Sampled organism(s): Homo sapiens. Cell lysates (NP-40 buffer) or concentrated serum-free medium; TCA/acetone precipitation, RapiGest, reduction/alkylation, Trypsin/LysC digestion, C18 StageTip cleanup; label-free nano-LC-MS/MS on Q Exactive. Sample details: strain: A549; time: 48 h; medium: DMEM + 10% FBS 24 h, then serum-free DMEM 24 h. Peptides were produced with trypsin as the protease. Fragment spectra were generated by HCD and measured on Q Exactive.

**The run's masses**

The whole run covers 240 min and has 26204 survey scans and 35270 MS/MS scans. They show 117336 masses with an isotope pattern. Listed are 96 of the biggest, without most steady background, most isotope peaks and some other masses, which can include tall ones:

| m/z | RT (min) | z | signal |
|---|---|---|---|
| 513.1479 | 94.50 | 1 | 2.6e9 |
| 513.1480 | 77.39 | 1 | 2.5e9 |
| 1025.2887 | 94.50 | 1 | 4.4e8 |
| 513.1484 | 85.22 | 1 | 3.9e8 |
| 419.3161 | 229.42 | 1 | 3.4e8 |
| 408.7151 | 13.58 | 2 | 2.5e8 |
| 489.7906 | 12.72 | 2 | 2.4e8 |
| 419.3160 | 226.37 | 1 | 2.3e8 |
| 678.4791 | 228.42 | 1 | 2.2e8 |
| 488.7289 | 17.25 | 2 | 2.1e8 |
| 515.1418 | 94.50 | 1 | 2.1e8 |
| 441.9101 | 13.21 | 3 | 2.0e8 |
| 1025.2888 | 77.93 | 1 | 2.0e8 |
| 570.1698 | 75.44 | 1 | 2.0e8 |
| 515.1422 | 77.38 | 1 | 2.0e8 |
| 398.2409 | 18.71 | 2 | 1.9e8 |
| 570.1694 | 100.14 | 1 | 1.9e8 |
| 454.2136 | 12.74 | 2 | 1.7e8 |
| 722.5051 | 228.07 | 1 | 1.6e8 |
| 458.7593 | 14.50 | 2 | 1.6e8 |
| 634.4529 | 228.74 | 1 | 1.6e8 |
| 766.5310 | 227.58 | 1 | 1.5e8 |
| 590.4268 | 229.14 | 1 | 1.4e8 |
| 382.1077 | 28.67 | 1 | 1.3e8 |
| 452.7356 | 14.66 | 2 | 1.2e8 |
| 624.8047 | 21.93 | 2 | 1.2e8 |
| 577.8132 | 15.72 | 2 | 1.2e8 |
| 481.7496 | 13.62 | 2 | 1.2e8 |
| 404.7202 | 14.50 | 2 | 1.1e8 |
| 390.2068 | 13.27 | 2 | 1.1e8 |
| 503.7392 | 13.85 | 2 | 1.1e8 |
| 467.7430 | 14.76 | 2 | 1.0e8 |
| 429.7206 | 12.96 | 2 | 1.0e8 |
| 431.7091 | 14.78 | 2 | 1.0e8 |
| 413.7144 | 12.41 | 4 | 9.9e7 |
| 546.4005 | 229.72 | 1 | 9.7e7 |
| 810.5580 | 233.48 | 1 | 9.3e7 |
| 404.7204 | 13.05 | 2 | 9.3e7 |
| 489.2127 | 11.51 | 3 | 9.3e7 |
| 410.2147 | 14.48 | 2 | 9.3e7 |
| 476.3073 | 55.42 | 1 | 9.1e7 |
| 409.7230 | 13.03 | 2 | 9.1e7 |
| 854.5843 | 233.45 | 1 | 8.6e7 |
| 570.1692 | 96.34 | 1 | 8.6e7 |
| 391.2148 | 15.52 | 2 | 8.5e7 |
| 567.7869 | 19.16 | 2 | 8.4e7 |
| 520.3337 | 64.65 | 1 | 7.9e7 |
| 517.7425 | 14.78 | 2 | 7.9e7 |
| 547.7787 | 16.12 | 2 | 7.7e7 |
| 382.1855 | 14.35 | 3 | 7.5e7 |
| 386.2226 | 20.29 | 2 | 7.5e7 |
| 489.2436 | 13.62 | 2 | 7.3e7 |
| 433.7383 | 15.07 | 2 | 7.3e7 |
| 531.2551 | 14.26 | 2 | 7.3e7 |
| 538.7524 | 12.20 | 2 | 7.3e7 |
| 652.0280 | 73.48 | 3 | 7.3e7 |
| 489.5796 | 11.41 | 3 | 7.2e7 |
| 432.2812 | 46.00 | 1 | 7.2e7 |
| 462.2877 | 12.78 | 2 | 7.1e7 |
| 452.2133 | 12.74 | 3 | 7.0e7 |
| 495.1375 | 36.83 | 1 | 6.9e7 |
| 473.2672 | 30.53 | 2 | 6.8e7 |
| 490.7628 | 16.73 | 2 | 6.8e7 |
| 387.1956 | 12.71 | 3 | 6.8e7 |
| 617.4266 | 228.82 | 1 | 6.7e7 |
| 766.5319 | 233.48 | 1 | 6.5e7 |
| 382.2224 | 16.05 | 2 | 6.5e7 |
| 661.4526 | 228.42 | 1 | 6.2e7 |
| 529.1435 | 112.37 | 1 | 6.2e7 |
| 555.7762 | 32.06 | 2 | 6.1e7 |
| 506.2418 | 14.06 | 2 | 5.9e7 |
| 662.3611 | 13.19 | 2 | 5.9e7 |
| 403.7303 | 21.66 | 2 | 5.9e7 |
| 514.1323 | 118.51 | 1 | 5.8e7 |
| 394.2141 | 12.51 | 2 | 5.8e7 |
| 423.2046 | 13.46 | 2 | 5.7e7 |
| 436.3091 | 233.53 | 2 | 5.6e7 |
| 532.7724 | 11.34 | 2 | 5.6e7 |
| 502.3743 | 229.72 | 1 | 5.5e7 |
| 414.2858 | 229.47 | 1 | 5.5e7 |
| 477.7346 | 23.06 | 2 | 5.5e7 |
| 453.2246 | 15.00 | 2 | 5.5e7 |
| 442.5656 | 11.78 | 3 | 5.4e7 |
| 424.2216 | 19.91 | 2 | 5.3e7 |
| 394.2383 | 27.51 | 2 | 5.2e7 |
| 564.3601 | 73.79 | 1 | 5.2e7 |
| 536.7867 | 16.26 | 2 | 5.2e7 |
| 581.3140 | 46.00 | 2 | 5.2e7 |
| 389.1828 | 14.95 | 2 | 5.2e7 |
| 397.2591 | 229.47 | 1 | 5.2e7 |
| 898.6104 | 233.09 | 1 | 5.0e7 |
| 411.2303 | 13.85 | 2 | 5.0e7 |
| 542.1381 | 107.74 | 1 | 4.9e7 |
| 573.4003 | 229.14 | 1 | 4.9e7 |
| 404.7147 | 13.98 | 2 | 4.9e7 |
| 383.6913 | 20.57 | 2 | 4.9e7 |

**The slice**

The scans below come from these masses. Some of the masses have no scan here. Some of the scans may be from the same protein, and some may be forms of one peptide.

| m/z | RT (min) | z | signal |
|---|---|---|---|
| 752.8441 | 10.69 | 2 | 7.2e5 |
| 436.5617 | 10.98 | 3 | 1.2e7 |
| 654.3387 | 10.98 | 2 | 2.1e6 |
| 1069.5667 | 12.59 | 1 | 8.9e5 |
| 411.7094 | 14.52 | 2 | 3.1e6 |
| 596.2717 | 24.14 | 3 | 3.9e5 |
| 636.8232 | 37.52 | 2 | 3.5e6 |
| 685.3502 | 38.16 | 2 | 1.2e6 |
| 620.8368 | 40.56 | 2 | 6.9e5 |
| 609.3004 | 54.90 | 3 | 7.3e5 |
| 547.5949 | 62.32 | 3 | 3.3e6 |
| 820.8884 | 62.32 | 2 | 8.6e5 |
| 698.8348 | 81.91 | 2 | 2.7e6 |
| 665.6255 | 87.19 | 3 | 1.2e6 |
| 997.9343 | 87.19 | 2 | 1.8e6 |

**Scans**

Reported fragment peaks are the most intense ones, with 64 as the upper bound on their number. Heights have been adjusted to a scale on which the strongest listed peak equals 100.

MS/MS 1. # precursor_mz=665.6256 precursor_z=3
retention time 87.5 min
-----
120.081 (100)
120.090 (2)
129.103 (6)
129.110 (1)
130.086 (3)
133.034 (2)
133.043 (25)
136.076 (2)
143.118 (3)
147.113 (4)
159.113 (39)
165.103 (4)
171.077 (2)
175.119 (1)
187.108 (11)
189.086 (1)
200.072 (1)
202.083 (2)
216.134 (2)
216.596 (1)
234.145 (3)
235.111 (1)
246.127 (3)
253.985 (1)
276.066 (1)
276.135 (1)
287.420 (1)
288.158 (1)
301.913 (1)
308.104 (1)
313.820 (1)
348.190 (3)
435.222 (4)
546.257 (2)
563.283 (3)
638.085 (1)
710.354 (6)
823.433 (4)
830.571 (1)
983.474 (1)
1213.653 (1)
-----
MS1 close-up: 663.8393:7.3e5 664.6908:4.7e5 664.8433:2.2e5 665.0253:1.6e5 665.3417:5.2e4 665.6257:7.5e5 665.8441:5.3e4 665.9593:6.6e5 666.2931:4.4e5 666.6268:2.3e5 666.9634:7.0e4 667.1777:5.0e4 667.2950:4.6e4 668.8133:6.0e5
Best candidate: SVTDC(cam)TSNFC(cam)LFQSNSK
Confidence in the match: confident, 99%
Next best: none
Labelled peaks: 120.081 is imm(F); 129.103 is y1-H2O; 130.086 is y1-NH3; 133.043 is imm(C(cam)); 147.113 is y1; 159.113 is a2; 171.077 is internal TS-H2O; 187.108 is b2; 189.086 is internal TS; 202.083 is internal SN; 216.134 is y2-H2O; 234.145 is y2; 276.066 is internal DC(cam); 276.135 is internal FQ; 288.158 is b3; 348.190 is y3; 435.222 is y4; 546.257 is y5-NH3; 563.283 is y5; 710.354 is y6; 823.433 is y7; 983.474 is y8

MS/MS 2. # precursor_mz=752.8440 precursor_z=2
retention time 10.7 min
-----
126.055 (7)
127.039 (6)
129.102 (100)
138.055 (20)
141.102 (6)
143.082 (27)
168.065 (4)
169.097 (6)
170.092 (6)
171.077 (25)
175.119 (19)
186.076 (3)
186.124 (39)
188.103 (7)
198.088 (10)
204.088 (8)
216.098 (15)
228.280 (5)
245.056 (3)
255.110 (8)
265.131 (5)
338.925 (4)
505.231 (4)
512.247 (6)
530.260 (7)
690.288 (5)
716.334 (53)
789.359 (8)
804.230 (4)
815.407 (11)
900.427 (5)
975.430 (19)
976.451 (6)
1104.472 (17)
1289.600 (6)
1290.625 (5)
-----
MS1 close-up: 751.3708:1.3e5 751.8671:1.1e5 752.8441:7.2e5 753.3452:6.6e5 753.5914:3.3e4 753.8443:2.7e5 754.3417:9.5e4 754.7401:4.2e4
Best candidate: (cam)-GTGKEC(cam)VPNSNER
Confidence in the match: possible, 60%
Next best: other, possible, 40%
Labelled peaks: 175.119 is y1; 188.103 is a2; 198.088 is b2-H2O; 216.098 is b2; 255.110 is b3-H2O; 505.231 is y4; 512.247 is b5-H2O; 530.260 is b5; 690.288 is b6; 716.334 is y6; 789.359 is b7; 815.407 is y7; 975.430 is y8; 1104.472 is y9; 1289.600 is y11

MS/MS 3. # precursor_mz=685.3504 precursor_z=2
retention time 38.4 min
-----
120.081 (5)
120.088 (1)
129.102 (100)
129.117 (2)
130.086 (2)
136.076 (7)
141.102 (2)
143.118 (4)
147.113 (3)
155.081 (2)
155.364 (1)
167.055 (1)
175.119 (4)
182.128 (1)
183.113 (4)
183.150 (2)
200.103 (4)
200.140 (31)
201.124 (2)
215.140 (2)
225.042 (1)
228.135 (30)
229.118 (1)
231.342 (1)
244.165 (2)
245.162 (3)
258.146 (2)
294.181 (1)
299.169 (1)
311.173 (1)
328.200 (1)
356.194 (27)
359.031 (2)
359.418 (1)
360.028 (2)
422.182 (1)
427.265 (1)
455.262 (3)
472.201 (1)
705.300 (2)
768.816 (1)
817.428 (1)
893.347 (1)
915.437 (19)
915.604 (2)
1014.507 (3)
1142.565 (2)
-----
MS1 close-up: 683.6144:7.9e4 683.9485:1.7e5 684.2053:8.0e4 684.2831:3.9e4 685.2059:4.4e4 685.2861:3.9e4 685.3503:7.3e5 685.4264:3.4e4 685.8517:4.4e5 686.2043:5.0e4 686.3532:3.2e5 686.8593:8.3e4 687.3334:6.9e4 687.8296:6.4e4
Best candidate: (cam)-VAQVPLGPEC(cam)SR
Confidence in the match: likely, 75%
Next best: other, unlikely, 25%
Labelled peaks: 129.102 is a1; 155.081 is internal GP; 175.119 is y1; 200.103 is internal AQ; 200.140 is a2; 228.135 is b2; 328.200 is a3; 356.194 is b3; 422.182 is y3; 427.265 is a4; 455.262 is b4; 705.300 is y6; 915.437 is y8; 1014.507 is y9; 1142.565 is y10

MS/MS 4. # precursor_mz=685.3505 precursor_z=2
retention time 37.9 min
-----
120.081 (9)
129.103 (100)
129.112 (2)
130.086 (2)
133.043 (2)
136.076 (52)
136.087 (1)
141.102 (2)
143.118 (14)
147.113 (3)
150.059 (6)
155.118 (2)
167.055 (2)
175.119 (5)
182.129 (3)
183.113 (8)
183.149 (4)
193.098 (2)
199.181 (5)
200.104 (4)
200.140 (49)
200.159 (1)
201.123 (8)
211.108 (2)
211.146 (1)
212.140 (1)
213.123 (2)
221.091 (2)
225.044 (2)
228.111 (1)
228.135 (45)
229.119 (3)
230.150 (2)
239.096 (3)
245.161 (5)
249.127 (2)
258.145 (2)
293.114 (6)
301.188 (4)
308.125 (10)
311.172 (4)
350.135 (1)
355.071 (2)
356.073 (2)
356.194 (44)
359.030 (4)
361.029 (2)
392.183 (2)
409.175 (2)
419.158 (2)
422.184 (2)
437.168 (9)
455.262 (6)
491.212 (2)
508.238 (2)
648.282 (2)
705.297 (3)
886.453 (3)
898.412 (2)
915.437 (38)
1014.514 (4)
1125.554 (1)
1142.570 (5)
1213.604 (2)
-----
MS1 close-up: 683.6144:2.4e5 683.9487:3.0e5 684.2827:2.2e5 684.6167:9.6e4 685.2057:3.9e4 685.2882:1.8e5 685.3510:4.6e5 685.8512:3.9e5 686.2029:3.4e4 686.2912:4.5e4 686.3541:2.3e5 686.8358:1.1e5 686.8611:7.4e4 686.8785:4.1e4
Best candidate: (cam)-VAQVPLGPEC(cam)SR
Confidence in the match: probable, 85%
Next best: other, unlikely, 15%
Labelled peaks: 129.103 is a1; 133.043 is imm(C(cam)); 175.119 is y1; 183.149 is internal PL-CO; 200.104 is internal AQ; 200.140 is a2; 211.146 is internal PL; 228.135 is b2; 356.194 is b3; 422.184 is y3; 455.262 is b4; 648.282 is y5; 705.297 is y6; 898.412 is y8-NH3; 915.437 is y8; 1014.514 is y9; 1142.570 is y10; 1213.604 is y11

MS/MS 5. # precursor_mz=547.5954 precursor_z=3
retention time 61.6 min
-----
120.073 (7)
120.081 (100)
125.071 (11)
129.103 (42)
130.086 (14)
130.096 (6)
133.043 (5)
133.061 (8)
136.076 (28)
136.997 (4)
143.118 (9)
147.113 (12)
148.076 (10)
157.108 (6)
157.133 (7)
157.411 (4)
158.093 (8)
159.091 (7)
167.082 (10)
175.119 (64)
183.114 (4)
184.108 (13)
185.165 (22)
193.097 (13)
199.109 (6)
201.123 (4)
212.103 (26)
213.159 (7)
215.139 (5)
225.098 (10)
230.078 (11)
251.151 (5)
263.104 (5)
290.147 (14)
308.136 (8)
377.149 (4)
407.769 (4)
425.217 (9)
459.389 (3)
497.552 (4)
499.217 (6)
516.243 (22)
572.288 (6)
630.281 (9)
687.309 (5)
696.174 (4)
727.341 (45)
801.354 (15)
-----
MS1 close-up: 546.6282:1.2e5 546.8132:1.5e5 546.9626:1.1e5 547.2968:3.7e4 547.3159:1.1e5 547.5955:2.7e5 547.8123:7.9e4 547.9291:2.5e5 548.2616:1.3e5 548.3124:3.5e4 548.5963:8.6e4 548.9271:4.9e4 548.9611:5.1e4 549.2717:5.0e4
Best candidate: HSTVFDNLPNPEDR
Confidence in the match: confident, 99%
Next best: none
Labelled peaks: 120.081 is imm(F); 157.108 is y1-H2O; 158.093 is y1-NH3; 175.119 is y1; 183.114 is internal TV-H2O; 184.108 is internal PN-CO; 201.123 is internal TV; 212.103 is internal PN; 225.098 is b2; 230.078 is internal DN; 263.104 is internal FD; 290.147 is y2; 308.136 is b3-H2O; 377.149 is internal FDN; 425.217 is b4; 499.217 is y4-NH3; 516.243 is y4; 572.288 is b5; 630.281 is y5; 687.309 is b6; 727.341 is y6; 801.354 is b7

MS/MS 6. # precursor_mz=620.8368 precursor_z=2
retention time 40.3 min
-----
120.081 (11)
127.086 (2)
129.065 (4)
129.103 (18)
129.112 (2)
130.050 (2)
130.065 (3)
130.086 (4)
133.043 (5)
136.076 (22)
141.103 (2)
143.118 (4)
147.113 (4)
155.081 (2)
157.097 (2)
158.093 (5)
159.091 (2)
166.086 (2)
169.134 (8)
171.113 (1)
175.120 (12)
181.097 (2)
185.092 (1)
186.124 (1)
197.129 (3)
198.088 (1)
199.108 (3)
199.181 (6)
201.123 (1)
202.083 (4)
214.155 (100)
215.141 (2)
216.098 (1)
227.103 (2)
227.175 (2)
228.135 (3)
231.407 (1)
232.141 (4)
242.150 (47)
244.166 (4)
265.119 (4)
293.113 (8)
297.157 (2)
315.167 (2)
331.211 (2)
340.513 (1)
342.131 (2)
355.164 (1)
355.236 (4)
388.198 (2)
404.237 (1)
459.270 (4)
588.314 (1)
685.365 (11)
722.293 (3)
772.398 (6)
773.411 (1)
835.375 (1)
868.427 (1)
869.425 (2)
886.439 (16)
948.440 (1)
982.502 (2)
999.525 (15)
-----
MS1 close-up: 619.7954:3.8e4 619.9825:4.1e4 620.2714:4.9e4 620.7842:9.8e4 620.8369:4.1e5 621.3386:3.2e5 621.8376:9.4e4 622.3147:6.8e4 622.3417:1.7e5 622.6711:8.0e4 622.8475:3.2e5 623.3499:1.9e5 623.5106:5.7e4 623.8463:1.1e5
Best candidate: (cam)-ALINSPEGAVGR
Confidence in the match: probable, 85%
Next best: other, unlikely, 15%
Labelled peaks: 129.065 is b1; 129.103 is internal VG-CO; 143.118 is internal AV-CO; 157.097 is internal VG; 158.093 is y1-NH3; 171.113 is internal AV; 175.120 is y1; 185.092 is internal SP; 199.108 is internal PE-CO; 199.181 is internal LI-CO; 202.083 is internal NS; 214.155 is a2; 227.103 is internal PE; 227.175 is internal LI; 228.135 is internal IN; 232.141 is y2; 242.150 is b2; 297.157 is internal INS-H2O; 315.167 is internal INS; 331.211 is y3; 355.164 is internal PEGA; 355.236 is b3; 459.270 is y5; 588.314 is y6; 685.365 is y7; 772.398 is y8; 868.427 is y9-H2O; 869.425 is y9-NH3; 886.439 is y9; 982.502 is y10-NH3; 999.525 is y10

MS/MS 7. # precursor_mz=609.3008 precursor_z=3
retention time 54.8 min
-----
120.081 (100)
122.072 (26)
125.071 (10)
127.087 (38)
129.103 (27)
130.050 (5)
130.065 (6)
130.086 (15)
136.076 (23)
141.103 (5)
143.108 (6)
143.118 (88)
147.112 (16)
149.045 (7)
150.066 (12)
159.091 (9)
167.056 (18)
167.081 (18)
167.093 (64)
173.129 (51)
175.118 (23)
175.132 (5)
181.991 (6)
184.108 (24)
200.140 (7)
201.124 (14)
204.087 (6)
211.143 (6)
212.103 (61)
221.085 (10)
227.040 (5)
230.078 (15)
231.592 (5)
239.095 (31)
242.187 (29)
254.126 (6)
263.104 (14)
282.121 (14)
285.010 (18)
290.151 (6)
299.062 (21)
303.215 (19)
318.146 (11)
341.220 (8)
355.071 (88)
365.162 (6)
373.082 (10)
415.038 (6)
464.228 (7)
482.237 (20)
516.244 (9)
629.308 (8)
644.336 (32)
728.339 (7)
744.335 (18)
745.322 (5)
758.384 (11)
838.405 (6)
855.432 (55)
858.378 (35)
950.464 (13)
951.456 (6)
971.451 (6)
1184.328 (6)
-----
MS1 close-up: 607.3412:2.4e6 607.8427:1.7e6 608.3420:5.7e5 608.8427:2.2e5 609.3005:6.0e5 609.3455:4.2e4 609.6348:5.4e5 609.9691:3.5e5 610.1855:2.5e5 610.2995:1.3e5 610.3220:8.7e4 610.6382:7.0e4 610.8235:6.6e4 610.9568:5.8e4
Best candidate: H(cam)STVFDNLPNPEDRK
Confidence in the match: possible, 45%
Next best: (cam)-HSTVFDNLPNPEDRK, unlikely, 20%; other, unlikely, 35%
Labelled peaks (top candidate): 120.081 is imm(F); 129.103 is y1-H2O; 130.086 is y1-NH3; 147.112 is y1; 167.093 is a1; 254.126 is a2; 282.121 is b2; 303.215 is y2; 365.162 is b3-H2O; 464.228 is b4-H2O; 482.237 is b4; 629.308 is b5; 644.336 is y5; 744.335 is b6; 758.384 is y6; 838.405 is y7-NH3; 855.432 is y7; 858.378 is b7; 971.451 is b8

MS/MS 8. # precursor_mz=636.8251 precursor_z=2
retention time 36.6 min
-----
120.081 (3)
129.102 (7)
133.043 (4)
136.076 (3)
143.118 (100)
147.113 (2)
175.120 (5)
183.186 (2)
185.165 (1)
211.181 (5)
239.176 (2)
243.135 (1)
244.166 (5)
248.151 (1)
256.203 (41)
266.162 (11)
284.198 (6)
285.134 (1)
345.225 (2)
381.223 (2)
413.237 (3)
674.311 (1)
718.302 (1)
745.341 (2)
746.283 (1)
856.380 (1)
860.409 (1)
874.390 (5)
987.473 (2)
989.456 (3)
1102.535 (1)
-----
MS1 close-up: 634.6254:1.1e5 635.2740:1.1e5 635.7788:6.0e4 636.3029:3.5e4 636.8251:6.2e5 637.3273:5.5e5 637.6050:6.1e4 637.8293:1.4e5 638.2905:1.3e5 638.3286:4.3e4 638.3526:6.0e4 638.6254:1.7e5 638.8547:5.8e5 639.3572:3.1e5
Best candidate: (cam)-LLEAC(cam)TFHKP
Confidence in the match: likely, 75%
Next best: other, unlikely, 25%
Labelled peaks: 120.081 is imm(F); 133.043 is imm(C(cam)); 143.118 is a1; 243.135 is internal LE; 244.166 is y2; 256.203 is a2; 266.162 is internal HK; 284.198 is b2; 285.134 is internal FH; 381.223 is y3; 413.237 is b3; 745.341 is b6; 860.409 is y7; 989.456 is y8; 1102.535 is y9

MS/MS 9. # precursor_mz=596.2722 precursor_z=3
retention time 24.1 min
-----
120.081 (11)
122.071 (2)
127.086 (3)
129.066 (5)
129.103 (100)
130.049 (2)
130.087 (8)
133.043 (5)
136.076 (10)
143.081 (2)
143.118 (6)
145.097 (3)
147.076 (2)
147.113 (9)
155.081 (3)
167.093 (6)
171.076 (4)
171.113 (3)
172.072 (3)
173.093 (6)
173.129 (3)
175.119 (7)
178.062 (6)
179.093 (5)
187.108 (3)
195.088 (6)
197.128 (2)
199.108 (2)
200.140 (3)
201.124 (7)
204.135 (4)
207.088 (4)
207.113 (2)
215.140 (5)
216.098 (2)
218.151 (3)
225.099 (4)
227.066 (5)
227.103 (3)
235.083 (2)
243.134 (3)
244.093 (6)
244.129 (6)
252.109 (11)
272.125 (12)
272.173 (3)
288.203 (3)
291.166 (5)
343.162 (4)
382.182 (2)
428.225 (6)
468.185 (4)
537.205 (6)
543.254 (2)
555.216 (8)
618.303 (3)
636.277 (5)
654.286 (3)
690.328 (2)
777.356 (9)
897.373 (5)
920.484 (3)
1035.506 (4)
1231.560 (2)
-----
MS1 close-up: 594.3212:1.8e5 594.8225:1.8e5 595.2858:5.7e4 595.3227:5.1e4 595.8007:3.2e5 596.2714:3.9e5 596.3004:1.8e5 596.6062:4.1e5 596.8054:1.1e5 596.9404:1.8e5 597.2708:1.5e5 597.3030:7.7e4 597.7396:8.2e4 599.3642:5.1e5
Best candidate: (cam)-GHTDSVQDISFDHSGK
Confidence in the match: likely, 65%
Next best: GH(cam)TDSVQDISFDHSGK, unlikely, 5%; other, unlikely, 30%
Labelled peaks (top candidate): 120.081 is imm(F); 129.103 is y1-H2O; 130.087 is y1-NH3; 147.113 is y1; 187.108 is y2-NH3; 204.135 is y2; 252.109 is b2; 291.166 is y3; 343.162 is internal VQD; 428.225 is y4; 468.185 is b4; 537.205 is b5-H2O; 543.254 is y5; 555.216 is b5; 636.277 is b6-H2O; 654.286 is b6; 690.328 is y6; 777.356 is y7; 897.373 is b8

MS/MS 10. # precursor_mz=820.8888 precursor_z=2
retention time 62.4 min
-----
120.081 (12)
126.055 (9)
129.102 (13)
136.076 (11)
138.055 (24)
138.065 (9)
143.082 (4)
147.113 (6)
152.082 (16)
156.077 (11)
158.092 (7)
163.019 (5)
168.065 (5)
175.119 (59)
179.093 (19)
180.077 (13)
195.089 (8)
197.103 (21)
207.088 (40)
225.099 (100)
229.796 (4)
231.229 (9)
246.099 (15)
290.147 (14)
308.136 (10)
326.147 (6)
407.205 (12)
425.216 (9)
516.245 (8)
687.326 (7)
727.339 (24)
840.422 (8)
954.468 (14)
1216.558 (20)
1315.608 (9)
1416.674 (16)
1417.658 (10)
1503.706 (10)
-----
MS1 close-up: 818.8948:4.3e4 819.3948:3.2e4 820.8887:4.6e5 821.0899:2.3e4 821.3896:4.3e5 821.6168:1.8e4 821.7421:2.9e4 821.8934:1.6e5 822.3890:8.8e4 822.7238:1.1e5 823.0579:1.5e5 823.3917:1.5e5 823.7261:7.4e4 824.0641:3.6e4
The same neutral mass as scan 5, in a different charge state. Recurring here: that scan's b2, b4, y1, y2, y4 and y6.
Best candidate: HSTVFDNLPNPEDR
Confidence in the match: confident, 99%
Next best: none
Labelled peaks: 120.081 is imm(F); 158.092 is y1-NH3; 175.119 is y1; 197.103 is a2; 207.088 is b2-H2O; 225.099 is b2; 290.147 is y2; 308.136 is b3-H2O; 326.147 is b3; 407.205 is b4-H2O; 425.216 is b4; 516.245 is y4; 727.339 is y6; 840.422 is y7; 954.468 is y8; 1216.558 is y10; 1416.674 is y12; 1503.706 is y13

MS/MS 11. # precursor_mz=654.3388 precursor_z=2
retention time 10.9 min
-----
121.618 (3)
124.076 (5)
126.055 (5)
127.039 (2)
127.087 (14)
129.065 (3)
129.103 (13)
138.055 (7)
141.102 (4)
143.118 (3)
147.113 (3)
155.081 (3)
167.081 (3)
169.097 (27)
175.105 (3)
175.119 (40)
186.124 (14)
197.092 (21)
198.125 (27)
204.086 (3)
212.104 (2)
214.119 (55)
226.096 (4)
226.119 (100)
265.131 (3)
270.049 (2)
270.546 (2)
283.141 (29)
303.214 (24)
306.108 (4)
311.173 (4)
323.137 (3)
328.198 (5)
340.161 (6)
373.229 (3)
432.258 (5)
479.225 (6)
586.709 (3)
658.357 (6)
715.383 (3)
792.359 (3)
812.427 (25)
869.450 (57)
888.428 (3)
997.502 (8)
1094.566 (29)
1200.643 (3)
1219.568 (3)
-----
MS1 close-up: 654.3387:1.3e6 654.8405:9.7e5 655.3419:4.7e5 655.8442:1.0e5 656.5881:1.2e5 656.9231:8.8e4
Best candidate: VNPQGPGPEEKR
Confidence in the match: confident, 99%
Next best: none
Labelled peaks: 127.087 is internal GP-CO; 155.081 is internal GP; 175.119 is y1; 186.124 is a2; 197.092 is b2-NH3; 198.125 is internal PQ-CO; 212.104 is internal NP; 214.119 is b2; 226.119 is internal PQ; 283.141 is internal PQG; 303.214 is y2; 311.173 is b3; 340.161 is internal NPQ; 432.258 is y3; 479.225 is b5-NH3; 658.357 is y5; 715.383 is y6; 812.427 is y7; 869.450 is y8; 997.502 is y9; 1094.566 is y10

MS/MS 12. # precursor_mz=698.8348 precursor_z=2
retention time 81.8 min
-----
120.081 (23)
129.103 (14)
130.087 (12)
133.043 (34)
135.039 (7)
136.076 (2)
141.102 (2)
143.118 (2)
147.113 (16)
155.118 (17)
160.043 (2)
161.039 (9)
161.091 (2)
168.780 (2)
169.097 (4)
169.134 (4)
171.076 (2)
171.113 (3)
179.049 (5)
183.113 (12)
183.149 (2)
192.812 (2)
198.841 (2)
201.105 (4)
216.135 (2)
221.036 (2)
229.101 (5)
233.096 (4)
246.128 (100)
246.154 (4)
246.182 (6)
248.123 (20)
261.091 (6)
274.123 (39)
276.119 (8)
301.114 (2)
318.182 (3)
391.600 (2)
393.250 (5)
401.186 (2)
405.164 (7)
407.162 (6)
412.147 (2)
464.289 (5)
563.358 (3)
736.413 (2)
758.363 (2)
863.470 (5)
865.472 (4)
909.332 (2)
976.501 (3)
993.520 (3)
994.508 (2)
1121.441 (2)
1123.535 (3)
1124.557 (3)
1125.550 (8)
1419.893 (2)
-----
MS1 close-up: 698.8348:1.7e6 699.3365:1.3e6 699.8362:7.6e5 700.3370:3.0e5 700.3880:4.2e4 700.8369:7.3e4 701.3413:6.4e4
Best candidate: C(cam)LMEGAGDVAFVK
Confidence in the match: confident, 99%
Next best: none
Labelled peaks: 120.081 is imm(F); 129.103 is y1-H2O; 130.087 is y1-NH3; 133.043 is a1; 143.118 is internal VA-CO; 147.113 is y1; 171.113 is internal VA; 233.096 is internal ME-CO; 246.128 is a2; 246.182 is y2; 261.091 is internal ME; 274.123 is b2; 301.114 is internal GAGD; 318.182 is internal VAF; 393.250 is y3; 405.164 is b3; 464.289 is y4; 563.358 is y5; 863.470 is y9

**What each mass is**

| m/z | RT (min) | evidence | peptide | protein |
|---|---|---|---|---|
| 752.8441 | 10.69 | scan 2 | (cam)-GTGKEC(cam)VPNSNER (uncertain) | TF of Bos taurus, a contaminant, if the peptide is right |
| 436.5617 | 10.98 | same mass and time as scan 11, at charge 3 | VNPQGPGPEEKR | GPC1 |
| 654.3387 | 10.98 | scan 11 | VNPQGPGPEEKR | GPC1 |
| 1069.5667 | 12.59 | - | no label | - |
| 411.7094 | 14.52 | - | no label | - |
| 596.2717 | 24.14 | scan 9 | (cam)-GHTDSVQDISFDHSGK (uncertain) | PAFAH1B1, if the peptide is right |
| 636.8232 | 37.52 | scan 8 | (cam)-LLEAC(cam)TFHKP (uncertain) | TF of Bos taurus, a contaminant, if the peptide is right |
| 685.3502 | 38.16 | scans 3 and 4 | (cam)-VAQVPLGPEC(cam)SR | GPC1 |
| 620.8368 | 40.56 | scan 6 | (cam)-ALINSPEGAVGR | DNASE2 |
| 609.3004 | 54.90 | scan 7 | H(cam)STVFDNLPNPEDRK (only a guess) | TF of Bos taurus, a contaminant, if the peptide is right |
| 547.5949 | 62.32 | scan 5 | HSTVFDNLPNPEDR | TF of Bos taurus, a contaminant |
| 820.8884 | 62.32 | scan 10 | HSTVFDNLPNPEDR | TF of Bos taurus, a contaminant |
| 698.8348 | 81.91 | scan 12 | C(cam)LMEGAGDVAFVK | TF of Bos taurus, a contaminant |
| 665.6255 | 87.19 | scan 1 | SVTDC(cam)TSNFC(cam)LFQSNSK | TF of Bos taurus, a contaminant |
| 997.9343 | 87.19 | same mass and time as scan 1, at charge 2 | SVTDC(cam)TSNFC(cam)LFQSNSK | TF of Bos taurus, a contaminant |

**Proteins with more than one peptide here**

- Scans 1, 5, 10 and 12: 3 peptides of Serotransferrin (TF, Q29443, Bos taurus), a common contaminant. These scans cover residues 217-243 and 637-653 of its 704 residues. Scans 2, 7 and 8 may belong here too.
- Scans 4 and 11: 2 peptides of Glypican-1 (GPC1, P35052). These scans cover residues 237-248 and 348-359 of its 558 residues. Scan 3 may belong here too.